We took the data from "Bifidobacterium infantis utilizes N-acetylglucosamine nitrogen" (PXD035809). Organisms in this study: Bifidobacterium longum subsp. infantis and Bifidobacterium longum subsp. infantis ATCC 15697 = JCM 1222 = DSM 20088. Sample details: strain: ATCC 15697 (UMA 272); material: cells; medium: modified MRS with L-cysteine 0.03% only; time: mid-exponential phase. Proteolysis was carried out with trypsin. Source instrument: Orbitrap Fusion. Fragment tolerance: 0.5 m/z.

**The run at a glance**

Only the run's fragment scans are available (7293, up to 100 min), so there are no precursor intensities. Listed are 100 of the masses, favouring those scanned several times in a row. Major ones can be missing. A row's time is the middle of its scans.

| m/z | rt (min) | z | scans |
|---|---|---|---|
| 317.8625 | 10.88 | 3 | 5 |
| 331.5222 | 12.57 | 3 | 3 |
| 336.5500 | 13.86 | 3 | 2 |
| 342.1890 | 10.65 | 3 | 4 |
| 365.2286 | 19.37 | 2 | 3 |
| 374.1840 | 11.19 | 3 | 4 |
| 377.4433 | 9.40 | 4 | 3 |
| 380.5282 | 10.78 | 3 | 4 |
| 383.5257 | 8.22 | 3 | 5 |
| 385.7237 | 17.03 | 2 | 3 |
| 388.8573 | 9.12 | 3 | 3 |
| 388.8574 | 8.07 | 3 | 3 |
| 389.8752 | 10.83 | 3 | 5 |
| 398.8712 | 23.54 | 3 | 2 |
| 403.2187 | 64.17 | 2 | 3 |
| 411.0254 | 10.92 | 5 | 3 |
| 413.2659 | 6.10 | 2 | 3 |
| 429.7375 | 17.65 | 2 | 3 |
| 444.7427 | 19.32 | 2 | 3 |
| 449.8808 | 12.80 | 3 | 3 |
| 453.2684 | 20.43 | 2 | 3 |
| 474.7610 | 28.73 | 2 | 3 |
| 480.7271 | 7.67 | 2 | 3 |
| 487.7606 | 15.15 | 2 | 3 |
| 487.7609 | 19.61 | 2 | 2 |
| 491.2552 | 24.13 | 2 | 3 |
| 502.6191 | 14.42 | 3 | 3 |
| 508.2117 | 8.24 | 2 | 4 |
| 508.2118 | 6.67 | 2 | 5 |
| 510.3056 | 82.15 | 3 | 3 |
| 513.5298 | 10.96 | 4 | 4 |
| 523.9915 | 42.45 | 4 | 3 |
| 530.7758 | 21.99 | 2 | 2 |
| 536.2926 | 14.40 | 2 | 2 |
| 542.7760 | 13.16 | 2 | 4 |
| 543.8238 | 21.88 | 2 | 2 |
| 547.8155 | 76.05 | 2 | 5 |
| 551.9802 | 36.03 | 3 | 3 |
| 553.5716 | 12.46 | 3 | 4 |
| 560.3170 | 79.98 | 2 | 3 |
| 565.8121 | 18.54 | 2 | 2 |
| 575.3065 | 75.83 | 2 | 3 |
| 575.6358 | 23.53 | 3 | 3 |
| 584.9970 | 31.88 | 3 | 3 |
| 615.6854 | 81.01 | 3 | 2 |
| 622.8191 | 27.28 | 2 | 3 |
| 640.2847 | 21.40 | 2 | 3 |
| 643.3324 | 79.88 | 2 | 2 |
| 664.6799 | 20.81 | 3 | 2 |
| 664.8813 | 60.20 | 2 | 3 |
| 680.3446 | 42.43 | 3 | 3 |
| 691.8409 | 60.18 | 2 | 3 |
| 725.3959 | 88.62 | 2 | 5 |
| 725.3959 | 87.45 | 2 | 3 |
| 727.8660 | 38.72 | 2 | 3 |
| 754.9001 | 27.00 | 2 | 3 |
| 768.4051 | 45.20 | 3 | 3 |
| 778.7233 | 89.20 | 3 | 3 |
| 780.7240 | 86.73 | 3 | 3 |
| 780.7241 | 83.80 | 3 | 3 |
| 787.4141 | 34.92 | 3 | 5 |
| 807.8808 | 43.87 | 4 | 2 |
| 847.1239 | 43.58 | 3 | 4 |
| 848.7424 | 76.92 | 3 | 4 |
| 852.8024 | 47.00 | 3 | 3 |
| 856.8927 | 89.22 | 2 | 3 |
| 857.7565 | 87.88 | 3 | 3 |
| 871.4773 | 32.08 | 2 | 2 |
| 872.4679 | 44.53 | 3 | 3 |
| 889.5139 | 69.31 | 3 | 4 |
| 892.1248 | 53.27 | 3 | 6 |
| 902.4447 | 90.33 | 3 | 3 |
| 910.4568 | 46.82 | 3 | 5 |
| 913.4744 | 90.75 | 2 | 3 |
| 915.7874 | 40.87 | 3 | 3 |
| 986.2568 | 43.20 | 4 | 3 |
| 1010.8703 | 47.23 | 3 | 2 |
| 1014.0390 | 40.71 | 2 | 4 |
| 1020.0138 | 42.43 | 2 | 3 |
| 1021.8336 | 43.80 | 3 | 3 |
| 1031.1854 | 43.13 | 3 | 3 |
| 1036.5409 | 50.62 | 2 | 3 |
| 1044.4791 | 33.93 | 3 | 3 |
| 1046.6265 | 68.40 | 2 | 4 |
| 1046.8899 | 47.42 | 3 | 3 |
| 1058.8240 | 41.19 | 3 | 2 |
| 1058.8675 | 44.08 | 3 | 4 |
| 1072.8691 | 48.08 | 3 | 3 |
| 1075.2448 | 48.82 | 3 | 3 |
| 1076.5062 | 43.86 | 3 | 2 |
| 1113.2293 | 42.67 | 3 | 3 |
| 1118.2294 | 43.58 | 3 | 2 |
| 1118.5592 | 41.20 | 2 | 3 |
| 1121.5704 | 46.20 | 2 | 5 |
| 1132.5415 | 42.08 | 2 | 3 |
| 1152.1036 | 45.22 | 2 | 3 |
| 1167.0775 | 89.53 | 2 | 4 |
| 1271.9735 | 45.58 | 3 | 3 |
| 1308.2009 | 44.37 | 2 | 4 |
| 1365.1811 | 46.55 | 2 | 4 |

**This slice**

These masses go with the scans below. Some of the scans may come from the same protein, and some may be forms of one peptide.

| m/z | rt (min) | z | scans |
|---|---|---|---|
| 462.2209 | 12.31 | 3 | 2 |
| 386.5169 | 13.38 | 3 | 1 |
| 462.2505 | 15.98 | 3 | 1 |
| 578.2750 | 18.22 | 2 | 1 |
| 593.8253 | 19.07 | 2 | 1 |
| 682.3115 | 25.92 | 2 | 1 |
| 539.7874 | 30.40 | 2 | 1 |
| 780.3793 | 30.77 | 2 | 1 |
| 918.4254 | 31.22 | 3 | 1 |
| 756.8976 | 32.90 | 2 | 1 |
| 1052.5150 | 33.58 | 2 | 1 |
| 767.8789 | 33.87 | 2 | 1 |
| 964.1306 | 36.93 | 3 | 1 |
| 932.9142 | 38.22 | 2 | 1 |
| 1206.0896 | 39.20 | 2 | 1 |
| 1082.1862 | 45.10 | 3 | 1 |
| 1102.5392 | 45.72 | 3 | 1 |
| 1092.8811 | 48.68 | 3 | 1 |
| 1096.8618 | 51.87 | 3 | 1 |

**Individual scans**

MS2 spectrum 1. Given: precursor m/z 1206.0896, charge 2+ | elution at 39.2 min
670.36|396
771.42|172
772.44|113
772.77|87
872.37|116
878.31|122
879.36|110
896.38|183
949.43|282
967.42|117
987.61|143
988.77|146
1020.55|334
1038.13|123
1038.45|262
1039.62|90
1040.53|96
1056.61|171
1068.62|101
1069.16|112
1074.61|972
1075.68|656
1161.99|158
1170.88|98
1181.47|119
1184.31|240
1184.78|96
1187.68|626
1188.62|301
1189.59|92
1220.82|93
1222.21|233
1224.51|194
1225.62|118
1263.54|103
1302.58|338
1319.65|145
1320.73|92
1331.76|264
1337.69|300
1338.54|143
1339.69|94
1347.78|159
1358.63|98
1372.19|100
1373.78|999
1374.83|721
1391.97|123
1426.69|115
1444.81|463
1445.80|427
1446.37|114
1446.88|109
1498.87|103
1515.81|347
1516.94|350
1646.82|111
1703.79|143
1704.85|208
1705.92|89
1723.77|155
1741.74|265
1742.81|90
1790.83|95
Best candidate: YLAGSESGMAAWISDTTPELIAK (0.99)
Fragment ions: y6 670.36, y7 771.42, y8 872.37, b9-H2O 878.31, b9 896.38, b10-H2O 949.43, b10 967.42, y9 987.61, b11 1038.45, b11 13C 1039.62, y10 1074.61, y10 13C 1075.68, y11 1187.68, y11 13C 1188.62, b12 1224.51, b12 13C 1225.62, b13-H2O 1319.65, b13-H2O 13C 1320.73, b13 1337.69, b13 13C 1338.54, y12 1373.78, y12 13C 1374.83, y13 1444.81, y13 13C 1445.80, y14 1515.81, y14 13C 1516.94, y15 1646.82, y16 1703.79, b17-H2O 1723.77, b17 1741.74, b17 13C 1742.81, y17 1790.83

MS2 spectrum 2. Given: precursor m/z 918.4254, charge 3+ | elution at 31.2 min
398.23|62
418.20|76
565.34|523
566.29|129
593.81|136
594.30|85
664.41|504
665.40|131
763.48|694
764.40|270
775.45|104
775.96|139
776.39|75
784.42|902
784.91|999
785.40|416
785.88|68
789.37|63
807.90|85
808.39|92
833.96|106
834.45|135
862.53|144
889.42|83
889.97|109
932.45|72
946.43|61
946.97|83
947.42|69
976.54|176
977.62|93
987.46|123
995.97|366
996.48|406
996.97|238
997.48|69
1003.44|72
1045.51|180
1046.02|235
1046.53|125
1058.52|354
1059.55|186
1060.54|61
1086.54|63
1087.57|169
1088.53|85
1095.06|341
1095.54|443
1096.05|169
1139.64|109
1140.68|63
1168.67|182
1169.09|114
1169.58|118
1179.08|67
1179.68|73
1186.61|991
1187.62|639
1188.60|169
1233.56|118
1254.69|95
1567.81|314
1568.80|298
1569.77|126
Best candidate: KPGDPYQDGEVPDTDYNVVVFENR (0.99)
Fragment ions: b4 398.23, y3 418.20, y4 565.34, y4 13C 566.29, b11++ 593.81, y5 664.41, y5 13C 665.40, y6 763.48, y6 13C 764.40, y13-H2O++ 775.45, y13++ 784.42, b15++ 807.90, y14++ 833.96, y7 862.53, b16++ 889.42, b17++ 946.43, y8 976.54, y8 13C 977.62, b18++ 995.97, b19++ 1045.51, b10 1087.57, b10 13C 1088.53, b20++ 1095.06, y9 1139.64, y9 13C 1140.68, b21++ or b11-H2O 1168.67, b11 1186.61, b11 13C 1187.62, b22++ 1233.56, y10 1254.69, y13 1567.81, y13 13C 1568.80

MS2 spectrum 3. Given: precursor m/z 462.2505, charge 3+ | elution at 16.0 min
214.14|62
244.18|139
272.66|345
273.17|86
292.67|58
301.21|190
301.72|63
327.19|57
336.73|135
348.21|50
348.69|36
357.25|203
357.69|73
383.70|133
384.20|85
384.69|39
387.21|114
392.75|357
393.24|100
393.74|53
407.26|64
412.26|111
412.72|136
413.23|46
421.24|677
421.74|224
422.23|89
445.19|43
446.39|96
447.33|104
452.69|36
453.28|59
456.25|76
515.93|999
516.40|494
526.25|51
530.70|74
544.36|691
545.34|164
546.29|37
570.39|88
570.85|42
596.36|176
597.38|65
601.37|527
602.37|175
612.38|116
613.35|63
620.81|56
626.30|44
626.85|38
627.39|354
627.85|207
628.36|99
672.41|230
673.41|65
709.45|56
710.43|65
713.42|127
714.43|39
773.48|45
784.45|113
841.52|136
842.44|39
Best candidate: MNRPITAGPGATAK (0.99)
Fragment ions: y6++ 272.66, y7++ or y3-H2O 301.21, y8++ 336.73, b6++ 357.25, b7-H2O++ 383.70, y9++ 387.21, b7++ 392.75, b8-H2O++ 412.26, b8++ 421.24, y5 447.33, y6 544.36, y6 13C 545.34, y12++ 570.39, y7 601.37, y7 13C 602.37, b5 612.38, y13++ 627.39, y8 672.41, y8 13C 673.41, b6 713.42, b6 13C 714.43, y9 773.48, b7 784.45, b8 841.52, b8 13C 842.44

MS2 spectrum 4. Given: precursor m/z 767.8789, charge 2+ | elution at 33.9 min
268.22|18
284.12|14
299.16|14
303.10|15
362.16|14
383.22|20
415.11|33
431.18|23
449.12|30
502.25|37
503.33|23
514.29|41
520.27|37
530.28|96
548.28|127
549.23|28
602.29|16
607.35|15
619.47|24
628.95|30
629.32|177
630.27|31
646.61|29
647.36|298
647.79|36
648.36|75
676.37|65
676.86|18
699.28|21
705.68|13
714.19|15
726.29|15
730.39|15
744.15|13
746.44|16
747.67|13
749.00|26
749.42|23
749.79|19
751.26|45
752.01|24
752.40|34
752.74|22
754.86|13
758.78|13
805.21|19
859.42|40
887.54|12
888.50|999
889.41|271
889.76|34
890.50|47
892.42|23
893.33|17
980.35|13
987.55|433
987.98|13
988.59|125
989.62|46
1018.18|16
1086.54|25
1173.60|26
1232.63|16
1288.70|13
Best candidate: FVDSVVPDPFEQR (0.99)
Fragment ions: b4-H2O 431.18, b4 449.12, a5 520.27, b5-H2O 530.28, b5 548.28, b5 13C 549.23, b6-H2O 629.32, b6-H2O 13C 630.27, b6 647.36, y5 676.37, b8 859.42, y7 888.50, y7 13C 889.41, y8 987.55, y9 1086.54, y10 1173.60, b11 1232.63

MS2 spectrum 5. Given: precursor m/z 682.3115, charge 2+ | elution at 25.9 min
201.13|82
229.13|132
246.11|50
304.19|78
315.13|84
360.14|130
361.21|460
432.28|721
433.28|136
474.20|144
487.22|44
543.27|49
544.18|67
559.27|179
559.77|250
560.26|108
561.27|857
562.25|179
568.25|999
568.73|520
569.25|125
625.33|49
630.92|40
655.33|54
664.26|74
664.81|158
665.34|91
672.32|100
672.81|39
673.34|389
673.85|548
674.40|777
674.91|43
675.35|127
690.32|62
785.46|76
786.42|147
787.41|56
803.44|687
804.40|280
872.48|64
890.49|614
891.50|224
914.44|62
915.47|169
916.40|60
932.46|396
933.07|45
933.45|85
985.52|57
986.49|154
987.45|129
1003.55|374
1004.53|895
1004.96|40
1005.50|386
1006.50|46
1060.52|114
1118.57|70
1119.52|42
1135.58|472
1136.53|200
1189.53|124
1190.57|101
Best candidate: DIMNSELEAGER (0.70); else DLMNSEIEAGER (0.30)
Fragment ions (best match): a2 201.13, b2 229.13, y2 304.19, b3 360.14, y3 361.21, y4 432.28, y4 13C 433.28, b4 474.20, b5-NH3 544.18, y10-H2O++ 559.27, y5 or b5 561.27, y10++ 568.25, b6-H2O 672.32, precursor-H2O++ 673.34, y6 674.40, b6 690.32, b7-NH3 or y7-NH3 786.42, y7 803.44, y7 13C 804.40, y8-H2O 872.48, y8 890.49, y8 13C 891.50, b8-H2O 914.44, b8-NH3 915.47, b8-NH3 13C 916.40, b8 932.46, b9-H2O 985.52, b9-NH3 or y9-H2O 986.49, b9 1003.55, y9 1004.53, b10 1060.52, y10-NH3 1118.57, y10-NH3 13C 1119.52, y10 1135.58, y10 13C 1136.53, b11 1189.53, b11 13C 1190.57

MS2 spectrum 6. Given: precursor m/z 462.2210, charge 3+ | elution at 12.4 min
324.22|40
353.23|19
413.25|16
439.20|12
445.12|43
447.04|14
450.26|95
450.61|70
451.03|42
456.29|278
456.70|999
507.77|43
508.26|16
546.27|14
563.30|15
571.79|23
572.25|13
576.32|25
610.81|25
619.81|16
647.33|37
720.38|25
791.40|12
Best candidate: ELQHTEAYHEK (0.99)
Fragment ions: y5++ 324.22, precursor-H2O+++ 456.29, y8++ 507.77, y9++ 571.79, y4 576.32, b10-H2O++ 610.81, y5 647.33, b6-H2O 720.38

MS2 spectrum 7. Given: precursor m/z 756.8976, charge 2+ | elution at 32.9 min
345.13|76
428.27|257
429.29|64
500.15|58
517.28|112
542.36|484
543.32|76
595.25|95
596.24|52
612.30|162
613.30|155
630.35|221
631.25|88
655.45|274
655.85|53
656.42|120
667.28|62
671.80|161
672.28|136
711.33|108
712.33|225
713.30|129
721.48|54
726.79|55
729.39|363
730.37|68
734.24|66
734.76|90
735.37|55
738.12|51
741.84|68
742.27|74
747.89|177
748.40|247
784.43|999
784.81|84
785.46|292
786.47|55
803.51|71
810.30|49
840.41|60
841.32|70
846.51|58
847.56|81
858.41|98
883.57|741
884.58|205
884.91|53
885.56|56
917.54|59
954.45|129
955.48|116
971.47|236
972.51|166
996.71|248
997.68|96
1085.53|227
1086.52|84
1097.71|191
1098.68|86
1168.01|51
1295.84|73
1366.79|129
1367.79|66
Best candidate: DNDATLVEINPLAK (0.99)
Fragment ions: b3 345.13, y4 428.27, y4 13C 429.29, b5-NH3 500.15, b5 517.28, y5 542.36, y5 13C 543.32, b6-H2O 612.30, b6 630.35, b6 13C 631.25, y6 655.45, b7-H2O 711.33, b7-NH3 712.33, b7-NH3 13C 713.30, b7 729.39, b7 13C 730.37, precursor-H2O++ 747.89, y7 784.43, b8-H2O 840.41, b8-NH3 841.32, b8 858.41, y8 883.57, y8 13C 884.58, b9-NH3 954.45, b9 971.47, b9 13C 972.51, y9 996.71, y9 13C 997.68, b10 1085.53, b10 13C 1086.52, y10 1097.71, y10 13C 1098.68, b12 1295.84, b13 1366.79, b13 13C 1367.79

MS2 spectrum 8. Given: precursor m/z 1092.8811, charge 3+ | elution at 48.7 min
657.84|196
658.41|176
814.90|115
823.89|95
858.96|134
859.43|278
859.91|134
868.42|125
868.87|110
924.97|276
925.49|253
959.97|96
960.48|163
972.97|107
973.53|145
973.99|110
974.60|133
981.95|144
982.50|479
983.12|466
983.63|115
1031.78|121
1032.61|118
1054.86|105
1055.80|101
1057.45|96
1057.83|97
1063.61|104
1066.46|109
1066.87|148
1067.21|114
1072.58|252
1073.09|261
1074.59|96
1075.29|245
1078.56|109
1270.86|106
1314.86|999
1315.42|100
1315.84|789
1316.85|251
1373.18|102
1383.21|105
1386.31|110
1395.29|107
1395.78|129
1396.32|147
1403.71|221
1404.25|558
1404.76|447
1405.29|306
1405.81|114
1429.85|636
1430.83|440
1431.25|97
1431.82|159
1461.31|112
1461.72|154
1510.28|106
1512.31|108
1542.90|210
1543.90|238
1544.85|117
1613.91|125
Best candidate: none found

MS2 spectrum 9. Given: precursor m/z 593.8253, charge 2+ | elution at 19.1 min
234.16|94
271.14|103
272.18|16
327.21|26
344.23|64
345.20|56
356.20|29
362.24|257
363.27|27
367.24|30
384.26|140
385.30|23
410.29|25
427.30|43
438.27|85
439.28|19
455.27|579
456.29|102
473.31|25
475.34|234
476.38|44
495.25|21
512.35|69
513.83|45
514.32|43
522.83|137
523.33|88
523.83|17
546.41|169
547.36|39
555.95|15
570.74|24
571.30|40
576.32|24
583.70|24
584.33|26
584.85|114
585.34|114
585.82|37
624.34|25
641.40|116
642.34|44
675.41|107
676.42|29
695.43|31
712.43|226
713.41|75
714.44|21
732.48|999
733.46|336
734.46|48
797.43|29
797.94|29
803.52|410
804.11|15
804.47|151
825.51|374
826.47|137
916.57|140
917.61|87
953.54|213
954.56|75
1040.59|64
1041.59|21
Best candidate: AAQLAGEAIQSK (0.99)
Fragment ions: y2 234.16, b3 271.14, y3-H2O 344.23, a4 356.20, y3 362.24, y3 13C 363.27, b4-NH3 367.24, b4 384.26, b4 13C 385.30, a5 427.30, b5-NH3 438.27, b5-NH3 13C 439.28, b5 455.27, b5 13C 456.29, y4 475.34, y4 13C 476.38, b6-NH3 495.25, b6 512.35, y10++ 522.83, y5 546.41, y5 13C 547.36, precursor-H2O++ 584.85, b7-NH3 624.34, b7 641.40, b7 13C 642.34, y6 675.41, y6 13C 676.42, b8-NH3 695.43, b8 712.43, b8 13C 713.41, y7 732.48, y7 13C 733.46, y8 803.52, b9 825.51, b9 13C 826.47, y9 916.57, y9 13C 917.61, b10 953.54, b10 13C 954.56, b11 1040.59, b11 13C 1041.59

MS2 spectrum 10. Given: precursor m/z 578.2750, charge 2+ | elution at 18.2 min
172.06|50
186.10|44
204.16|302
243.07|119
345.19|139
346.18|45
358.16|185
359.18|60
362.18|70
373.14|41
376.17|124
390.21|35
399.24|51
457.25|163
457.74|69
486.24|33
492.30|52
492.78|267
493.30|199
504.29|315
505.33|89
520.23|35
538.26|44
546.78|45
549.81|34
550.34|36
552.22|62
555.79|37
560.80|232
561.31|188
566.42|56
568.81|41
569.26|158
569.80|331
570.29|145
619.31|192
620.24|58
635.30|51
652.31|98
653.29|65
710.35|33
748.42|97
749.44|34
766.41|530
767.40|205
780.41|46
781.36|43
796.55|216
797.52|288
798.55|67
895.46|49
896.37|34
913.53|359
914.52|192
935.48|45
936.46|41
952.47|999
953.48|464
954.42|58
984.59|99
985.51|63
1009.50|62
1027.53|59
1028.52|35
Best candidate: GNAFFDKGDGK (0.99)
Fragment ions: b2 172.06, y2-H2O 186.10, y2 204.16, b3 243.07, y4-H2O 358.16, a4 362.18, b4-NH3 373.14, y4 376.17, b4 390.21, y8++ 457.25, y5-H2O 486.24, y9++ 492.78, y5 504.29, y5 13C 505.33, b5-NH3 520.23, y10++ 549.81, precursor-H2O++ 569.26, y6 619.31, y6 13C 620.24, b6-NH3 635.30, b6 652.31, y7-H2O 748.42, y7 766.41, y7 13C 767.40, b7 780.41, y8-H2O 895.46, y8 913.53, y8 13C 914.52, b9-NH3 935.48, b9 952.47, b9 13C 953.48, y9 984.59, y9 13C 985.51, b10 1009.50

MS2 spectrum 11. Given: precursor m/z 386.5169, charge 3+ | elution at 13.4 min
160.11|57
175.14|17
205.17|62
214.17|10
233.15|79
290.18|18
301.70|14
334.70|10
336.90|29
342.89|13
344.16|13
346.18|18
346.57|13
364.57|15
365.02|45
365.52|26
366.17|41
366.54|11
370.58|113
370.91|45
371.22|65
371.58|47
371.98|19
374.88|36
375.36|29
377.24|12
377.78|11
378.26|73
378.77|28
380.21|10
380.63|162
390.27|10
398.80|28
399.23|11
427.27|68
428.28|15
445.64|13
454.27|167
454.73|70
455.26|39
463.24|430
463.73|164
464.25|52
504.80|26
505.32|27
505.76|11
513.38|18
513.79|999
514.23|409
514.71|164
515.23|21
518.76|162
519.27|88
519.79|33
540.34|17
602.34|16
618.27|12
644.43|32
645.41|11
Best candidate: MTEQQIHDR (0.99)
Fragment ions: b2 233.15, precursor-H2O+++ 380.63, y6++ 398.80, y3 427.27, y3 13C 428.28, y7-H2O++ 454.27, y7++ 463.24, y8++ 513.79

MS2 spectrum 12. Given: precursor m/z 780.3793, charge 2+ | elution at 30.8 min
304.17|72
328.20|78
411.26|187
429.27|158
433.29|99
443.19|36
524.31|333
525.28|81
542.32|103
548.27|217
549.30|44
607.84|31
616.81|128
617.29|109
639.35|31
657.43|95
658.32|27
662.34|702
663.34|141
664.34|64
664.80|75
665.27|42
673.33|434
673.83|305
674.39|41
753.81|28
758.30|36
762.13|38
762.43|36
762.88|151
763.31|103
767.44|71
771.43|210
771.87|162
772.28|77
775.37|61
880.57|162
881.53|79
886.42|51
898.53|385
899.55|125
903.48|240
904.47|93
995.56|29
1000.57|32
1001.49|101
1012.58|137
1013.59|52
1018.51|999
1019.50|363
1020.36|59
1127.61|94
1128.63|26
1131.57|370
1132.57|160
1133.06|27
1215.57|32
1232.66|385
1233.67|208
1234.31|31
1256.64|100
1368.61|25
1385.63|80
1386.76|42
Best candidate: DVLTLDQLNDEER (0.99)
Fragment ions: y2 304.17, b3 328.20, b4-H2O 411.26, b4 429.27, y3 433.29, b5-H2O 524.31, b5-H2O 13C 525.28, b5 542.32, y4 548.27, y4 13C 549.30, y10-H2O++ 607.84, y10++ 616.81, b6-H2O 639.35, b6 657.43, b6 13C 658.32, y5 662.34, y5 13C 663.34, y11++ 673.33, y6-NH3 758.30, b7-H2O 767.44, precursor-H2O++ 771.43, y6 775.37, b8-H2O 880.57, y7-NH3 886.42, b8 898.53, b8 13C 899.55, y7 903.48, y7 13C 904.47, b9-NH3 995.56, y8-H2O 1000.57, y8-NH3 1001.49, b9 1012.58, b9 13C 1013.59, y8 1018.51, y8 13C 1019.50, b10 1127.61, b10 13C 1128.63, y9 1131.57, y9 13C 1132.57, y10-NH3 1215.57, y10 1232.66, y10 13C 1233.67, b11 1256.64, b12-NH3 1368.61, b12 1385.63, b12 13C 1386.76

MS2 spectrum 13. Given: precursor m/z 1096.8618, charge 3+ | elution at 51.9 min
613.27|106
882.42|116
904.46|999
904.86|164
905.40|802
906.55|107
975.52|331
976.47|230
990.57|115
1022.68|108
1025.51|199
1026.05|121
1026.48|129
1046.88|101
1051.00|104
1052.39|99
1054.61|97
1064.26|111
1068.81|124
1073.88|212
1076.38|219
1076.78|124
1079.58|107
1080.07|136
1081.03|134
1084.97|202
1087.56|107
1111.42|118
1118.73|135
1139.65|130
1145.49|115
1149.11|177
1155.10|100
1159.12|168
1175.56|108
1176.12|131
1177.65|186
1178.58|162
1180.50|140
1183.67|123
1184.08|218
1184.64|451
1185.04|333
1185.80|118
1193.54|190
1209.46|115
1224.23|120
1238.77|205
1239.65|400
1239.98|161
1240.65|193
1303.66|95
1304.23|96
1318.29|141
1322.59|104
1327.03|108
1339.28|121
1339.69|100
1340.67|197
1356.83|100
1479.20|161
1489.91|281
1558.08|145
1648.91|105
Best candidate: [Gln->pyro-Glu]-QTEAQAAQAEDLVNTIIQAAYTAPMDADTVR (0.90)
Fragment ions: b9 882.42, y8 904.46, y9 975.52, y9 13C 976.47, y19++ or b20++ 1025.51, y10 1076.78, y21++ 1139.65, b23++ 1193.54, y11 or b12 1239.65, y24++ 1303.66, y25++ 1339.28, b30++ 1558.08

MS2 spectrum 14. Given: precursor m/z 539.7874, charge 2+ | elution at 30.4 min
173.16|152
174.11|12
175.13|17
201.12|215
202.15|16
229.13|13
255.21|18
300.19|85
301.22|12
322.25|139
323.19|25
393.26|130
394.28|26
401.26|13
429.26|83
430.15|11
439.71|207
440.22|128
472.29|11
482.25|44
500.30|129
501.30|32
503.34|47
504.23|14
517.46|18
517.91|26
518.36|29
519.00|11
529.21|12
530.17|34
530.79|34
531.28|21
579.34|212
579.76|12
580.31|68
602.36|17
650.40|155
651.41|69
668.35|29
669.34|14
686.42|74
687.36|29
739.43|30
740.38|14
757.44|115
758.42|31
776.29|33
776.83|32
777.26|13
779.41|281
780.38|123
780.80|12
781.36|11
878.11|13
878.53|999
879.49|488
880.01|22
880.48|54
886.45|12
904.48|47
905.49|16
Best candidate: TVVEAWAFR (0.99)
Fragment ions: a2 173.16, b2 201.12, b3 300.19, y2 322.25, y3 393.26, y3 13C 394.28, b4 429.26, b4 13C 430.15, y7++ 439.71, b5-H2O 482.25, b5 500.30, b5 13C 501.30, precursor-H2O++ 530.79, y4 579.34, y5 650.40, y5 13C 651.41, b6-H2O 668.35, b6-H2O 13C 669.34, b6 686.42, b6 13C 687.36, b7-H2O 739.43, b7-H2O 13C 740.38, b7 757.44, b7 13C 758.42, y6 779.41, y6 13C 780.38, y7 878.53, y7 13C 879.49, b8 904.48, b8 13C 905.49

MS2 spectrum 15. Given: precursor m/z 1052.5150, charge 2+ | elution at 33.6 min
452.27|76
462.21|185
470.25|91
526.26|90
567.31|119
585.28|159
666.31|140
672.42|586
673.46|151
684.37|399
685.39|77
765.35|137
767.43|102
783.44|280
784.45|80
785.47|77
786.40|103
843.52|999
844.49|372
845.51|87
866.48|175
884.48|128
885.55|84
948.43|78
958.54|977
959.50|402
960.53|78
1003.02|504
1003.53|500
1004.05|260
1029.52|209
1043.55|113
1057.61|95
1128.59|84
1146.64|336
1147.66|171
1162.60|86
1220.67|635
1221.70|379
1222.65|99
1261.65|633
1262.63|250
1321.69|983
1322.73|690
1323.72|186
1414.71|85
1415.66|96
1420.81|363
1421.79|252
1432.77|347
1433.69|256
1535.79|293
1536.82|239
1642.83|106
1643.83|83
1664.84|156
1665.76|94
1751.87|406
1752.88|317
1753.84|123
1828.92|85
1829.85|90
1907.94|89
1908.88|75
Best candidate: VPGVSEDVTYVDGNPLWEK (0.99)
Fragment ions: y3 462.21, b7-H2O 666.31, y5 672.42, y5 13C 673.46, b7 684.37, b7 13C 685.39, b8-H2O 765.35, b8 783.44, b8 13C 784.45, y6 786.40, y7 843.52, y7 13C 844.49, b9-H2O 866.48, b9 884.48, b9 13C 885.55, y8 958.54, y8 13C 959.50, y18++ 1003.02, b10-H2O 1029.52, precursor-H2O++ 1043.55, y9 1057.61, b11-H2O 1128.59, b11 1146.64, b11 13C 1147.66, y10 1220.67, y10 13C 1221.70, b12 1261.65, b12 13C 1262.63, y11 1321.69, y11 13C 1322.73, b14-H2O 1414.71, b14-NH3 1415.66, y12 1420.81, y12 13C 1421.79, b14 1432.77, b14 13C 1433.69, y13 1535.79, y13 13C 1536.82, b16 1642.83, b16 13C 1643.83, y14 1664.84, y14 13C 1665.76, y15 1751.87, y15 13C 1752.88, b17 1828.92, b17 13C 1829.85, y17 1907.94, y17 13C 1908.88

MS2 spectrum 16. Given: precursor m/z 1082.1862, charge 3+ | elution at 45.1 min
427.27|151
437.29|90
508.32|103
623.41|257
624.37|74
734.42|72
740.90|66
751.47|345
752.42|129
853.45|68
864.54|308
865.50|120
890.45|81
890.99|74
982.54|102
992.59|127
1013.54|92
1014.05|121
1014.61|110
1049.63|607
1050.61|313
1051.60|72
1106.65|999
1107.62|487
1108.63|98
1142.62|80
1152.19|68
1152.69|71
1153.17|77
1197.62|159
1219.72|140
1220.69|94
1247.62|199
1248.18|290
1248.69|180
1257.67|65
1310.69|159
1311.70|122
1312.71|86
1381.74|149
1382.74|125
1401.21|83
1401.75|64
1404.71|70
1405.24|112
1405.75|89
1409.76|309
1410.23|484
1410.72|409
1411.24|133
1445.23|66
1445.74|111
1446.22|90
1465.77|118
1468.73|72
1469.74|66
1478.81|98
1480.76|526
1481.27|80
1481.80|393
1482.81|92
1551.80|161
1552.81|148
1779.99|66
Best candidate: AAAAAAPDDVESQLAVADIDMIGGQIQDAFDR (0.99)
Fragment ions: b6 427.27, y3 437.29, y4 508.32, y5 623.41, y5 13C 624.37, y6-NH3 734.42, b16++ 740.90, y6 751.47, y6 13C 752.42, b10 853.45, y7 864.54, y7 13C 865.50, b19++ 890.45, b11 982.54, y8 992.59, b21++ 1013.54, y9 1049.63, y9 13C 1050.61, y10 1106.65, y10 13C 1107.62, b13 1197.62, y11 1219.72, y11 13C 1220.69, b26++ 1247.62, b14 1310.69, b15 1381.74, b15 13C 1382.74, b29++ 1404.71, y26++ 1409.76, y27++ 1445.23, y13 1465.77, y28++ or b16 1480.76, b17 or y30++ 1551.80, b19 1779.99

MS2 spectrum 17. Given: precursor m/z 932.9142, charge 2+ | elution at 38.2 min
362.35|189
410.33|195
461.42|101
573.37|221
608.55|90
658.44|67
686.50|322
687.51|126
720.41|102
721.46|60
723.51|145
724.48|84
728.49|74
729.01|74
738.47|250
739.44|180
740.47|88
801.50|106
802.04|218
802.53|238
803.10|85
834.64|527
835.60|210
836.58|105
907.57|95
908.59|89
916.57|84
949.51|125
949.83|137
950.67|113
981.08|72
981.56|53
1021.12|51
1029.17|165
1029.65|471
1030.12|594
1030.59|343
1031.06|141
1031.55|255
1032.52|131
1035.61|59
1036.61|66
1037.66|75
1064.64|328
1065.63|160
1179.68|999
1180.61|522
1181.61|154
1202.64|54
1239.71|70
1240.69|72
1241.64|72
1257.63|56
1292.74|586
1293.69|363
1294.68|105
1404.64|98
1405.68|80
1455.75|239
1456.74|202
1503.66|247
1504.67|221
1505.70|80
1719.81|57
Best candidate: DFFYLDDDPEFVSGAK (0.99)
Fragment ions: y4 362.35, b3 410.33, y5 461.42, b4 573.37, y6 608.55, a5 658.44, b5 686.50, b5 13C 687.51, y7-NH3 720.41, y7-NH3 13C 721.46, y13++ 728.49, b6 801.50, y14++ 802.04, y8 834.64, y8 13C 835.60, b7 916.57, y9 949.51, b8 1031.55, b8 13C 1032.52, y10 1064.64, y10 13C 1065.63, y11 1179.68, y11 13C 1180.61, b10-H2O 1239.71, b10-NH3 1240.69, b10 1257.63, y12 1292.74, y12 13C 1293.69, b11 1404.64, b11 13C 1405.68, y13 1455.75, y13 13C 1456.74, b12 1503.66, b12 13C 1504.67

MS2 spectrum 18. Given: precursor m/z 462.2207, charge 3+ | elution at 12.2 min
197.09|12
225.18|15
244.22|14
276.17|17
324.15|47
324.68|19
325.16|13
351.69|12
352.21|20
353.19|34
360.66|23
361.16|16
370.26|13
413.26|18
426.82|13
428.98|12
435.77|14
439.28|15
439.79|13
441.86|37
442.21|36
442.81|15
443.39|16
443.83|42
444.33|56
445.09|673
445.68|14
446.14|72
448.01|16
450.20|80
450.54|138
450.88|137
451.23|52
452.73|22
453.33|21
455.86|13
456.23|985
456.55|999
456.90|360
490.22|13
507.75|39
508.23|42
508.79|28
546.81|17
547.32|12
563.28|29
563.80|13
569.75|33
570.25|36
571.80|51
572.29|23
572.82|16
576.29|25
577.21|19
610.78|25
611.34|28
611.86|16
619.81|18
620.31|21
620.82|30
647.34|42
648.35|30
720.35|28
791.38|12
Same precursor as scan 6 and at about the same time. The peaks in common include scan 6's y4, y5, y5++, y8++ and y9++.
Best candidate: ELQHTEAYHEK (0.99)
Fragment ions: y5++ 324.15, b3-H2O 353.19, precursor-H2O+++ 456.55, y8++ 507.75, b4 508.23, y9++ 571.80, y4 576.29, y5 647.34, b6-H2O 720.35

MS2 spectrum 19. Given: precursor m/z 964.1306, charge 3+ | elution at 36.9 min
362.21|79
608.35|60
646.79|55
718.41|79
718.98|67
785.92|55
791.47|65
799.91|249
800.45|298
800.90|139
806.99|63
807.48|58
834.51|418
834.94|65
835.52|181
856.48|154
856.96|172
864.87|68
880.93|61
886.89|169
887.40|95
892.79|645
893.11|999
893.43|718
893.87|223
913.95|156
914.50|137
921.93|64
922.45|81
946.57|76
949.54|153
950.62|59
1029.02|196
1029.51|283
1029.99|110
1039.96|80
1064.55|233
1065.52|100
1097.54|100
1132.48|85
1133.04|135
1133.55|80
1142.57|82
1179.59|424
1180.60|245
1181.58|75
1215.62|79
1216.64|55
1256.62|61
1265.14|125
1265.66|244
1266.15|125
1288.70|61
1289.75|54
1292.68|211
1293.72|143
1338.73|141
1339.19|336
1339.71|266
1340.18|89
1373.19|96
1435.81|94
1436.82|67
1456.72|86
Against scan 17, the neutral mass is about 1025.56 Da heavier. Recurring here: scan 17's y4, y6, y8, y9, y10, y11 and y12. Moved by the same mass: that scan's b3 to 1435.81 (b13 here).
Best candidate: ITPTTLADGRDFFYLDDDPEFVSGAK (0.99)
Fragment ions: y4 362.21, y6 608.35, y12++ 646.79, b13++ 718.41, b14++ 799.91, y8 834.51, b15++ 856.48, y24+++ 893.11, b16++ 913.95, y9 949.54, y9 13C 950.62, b18++ 1029.02, y18++ 1039.96, y10 1064.55, y10 13C 1065.52, y20++ 1132.48, y11 1179.59, y11 13C 1180.60, b21++ 1215.62, b22++ 1265.14, b12 1288.70, b12 13C 1289.75, y12 1292.68, y12 13C 1293.72, y24++ 1338.73, b13 1435.81, b13 13C 1436.82

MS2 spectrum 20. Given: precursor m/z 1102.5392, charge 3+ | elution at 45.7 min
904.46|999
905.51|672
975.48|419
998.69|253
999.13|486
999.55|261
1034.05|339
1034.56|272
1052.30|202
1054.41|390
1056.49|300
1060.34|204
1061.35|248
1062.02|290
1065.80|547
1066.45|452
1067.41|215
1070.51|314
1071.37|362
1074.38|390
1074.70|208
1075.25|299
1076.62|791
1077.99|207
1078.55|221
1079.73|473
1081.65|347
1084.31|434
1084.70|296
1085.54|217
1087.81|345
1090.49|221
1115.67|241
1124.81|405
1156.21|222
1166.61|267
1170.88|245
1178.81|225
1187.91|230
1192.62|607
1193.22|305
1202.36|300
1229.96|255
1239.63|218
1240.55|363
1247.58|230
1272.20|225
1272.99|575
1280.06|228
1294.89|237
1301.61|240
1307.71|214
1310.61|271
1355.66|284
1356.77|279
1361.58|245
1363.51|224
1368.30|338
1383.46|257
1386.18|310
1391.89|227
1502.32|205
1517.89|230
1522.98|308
Relative to scan 13, this peptide measures about 17.03 Da heavier. Recurring here: that scan's y8, y9 and y10.
Best candidate: QTEAQAAQAEDLVNTIIQAAYTAPMDADTVR (0.60)
Fragment ions: y8 904.46, y8 13C 905.51, y9 975.48, b19++ 998.69, b20++ 1034.05, y10 1076.62, b21++ 1115.67, y11 or y23++ 1239.63, y12 1310.61, b13 1355.66, b13 13C 1356.77

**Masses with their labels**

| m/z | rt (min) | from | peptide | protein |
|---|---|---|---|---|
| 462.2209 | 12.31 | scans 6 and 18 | ELQHTEAYHEK | Galactose-1-phosphate uridylyltransferase (B7GUI1) |
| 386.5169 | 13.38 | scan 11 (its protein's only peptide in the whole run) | MTEQQIHDR | Oligopeptide/dipeptide ABC transporter, ATPase subunit (B7GP79) (rests on one peptide) |
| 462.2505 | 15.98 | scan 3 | MNRPITAGPGATAK | Galactose-1-phosphate uridylyltransferase (B7GUI1) |
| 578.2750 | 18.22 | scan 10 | GNAFFDKGDGK | Galactose-1-phosphate uridylyltransferase (B7GUI1) |
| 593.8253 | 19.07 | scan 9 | AAQLAGEAIQSK | sucC |
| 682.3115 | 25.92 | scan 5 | DIMNSELEAGER (I or L uncertain) | Galactose-1-phosphate uridylyltransferase (B7GUI1) |
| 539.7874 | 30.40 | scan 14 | TVVEAWAFR | Galactose-1-phosphate uridylyltransferase (B7GUI1) |
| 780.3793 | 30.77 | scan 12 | DVLTLDQLNDEER | Galactose-1-phosphate uridylyltransferase (B7GUI1) |
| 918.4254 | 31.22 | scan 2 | KPGDPYQDGEVPDTDYNVVVFENR | Galactose-1-phosphate uridylyltransferase (B7GUI1) |
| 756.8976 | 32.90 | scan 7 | DNDATLVEINPLAK | sucC |
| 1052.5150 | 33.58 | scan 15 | VPGVSEDVTYVDGNPLWEK | Galactose-1-phosphate uridylyltransferase (B7GUI1) |
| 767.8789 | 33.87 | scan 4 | FVDSVVPDPFEQR | sucC |
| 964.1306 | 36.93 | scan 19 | ITPTTLADGRDFFYLDDDPEFVSGAK | Galactose-1-phosphate uridylyltransferase (B7GUI1) |
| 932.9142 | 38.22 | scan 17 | DFFYLDDDPEFVSGAK | Galactose-1-phosphate uridylyltransferase (B7GUI1) |
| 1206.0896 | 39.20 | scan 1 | YLAGSESGMAAWISDTTPELIAK | Galactose-1-phosphate uridylyltransferase (B7GUI1) |
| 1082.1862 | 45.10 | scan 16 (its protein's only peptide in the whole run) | AAAAAAPDDVESQLAVADIDMIGGQIQDAFDR | Thioredoxin (B7GTZ9) (rests on one peptide) |
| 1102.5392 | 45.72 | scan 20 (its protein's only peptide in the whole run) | QTEAQAAQAEDLVNTIIQAAYTAPMDADTVR (uncertain) | PhoH-like protein (B7GS83), if the peptide is right (rests on one peptide) |
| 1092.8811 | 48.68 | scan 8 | unlabelled | - |
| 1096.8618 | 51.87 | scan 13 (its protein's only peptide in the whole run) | [Gln->pyro-Glu]-QTEAQAAQAEDLVNTIIQAAYTAPMDADTVR | PhoH-like protein (B7GS83) (rests on one peptide) |

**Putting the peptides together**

- Scans 1, 2, 3, 5, 6, 10, 12, 14, 15, 17, 18 and 19: 11 peptides of Galactose-1-phosphate uridylyltransferase (Blon_2063, B7GUI1). These scans cover residues 19-44, 93-106, 114-137, 144-162, 192-200, 247-257, 265-276, 305-317, 331-341 and 382-404 of its 416 residues.
- Scans 4, 7 and 9: 3 peptides of Succinate--CoA ligase [ADP-forming] subunit beta (sucC, B7GR21). These scans cover residues 182-195, 230-242 and 386-397 of its 400 residues.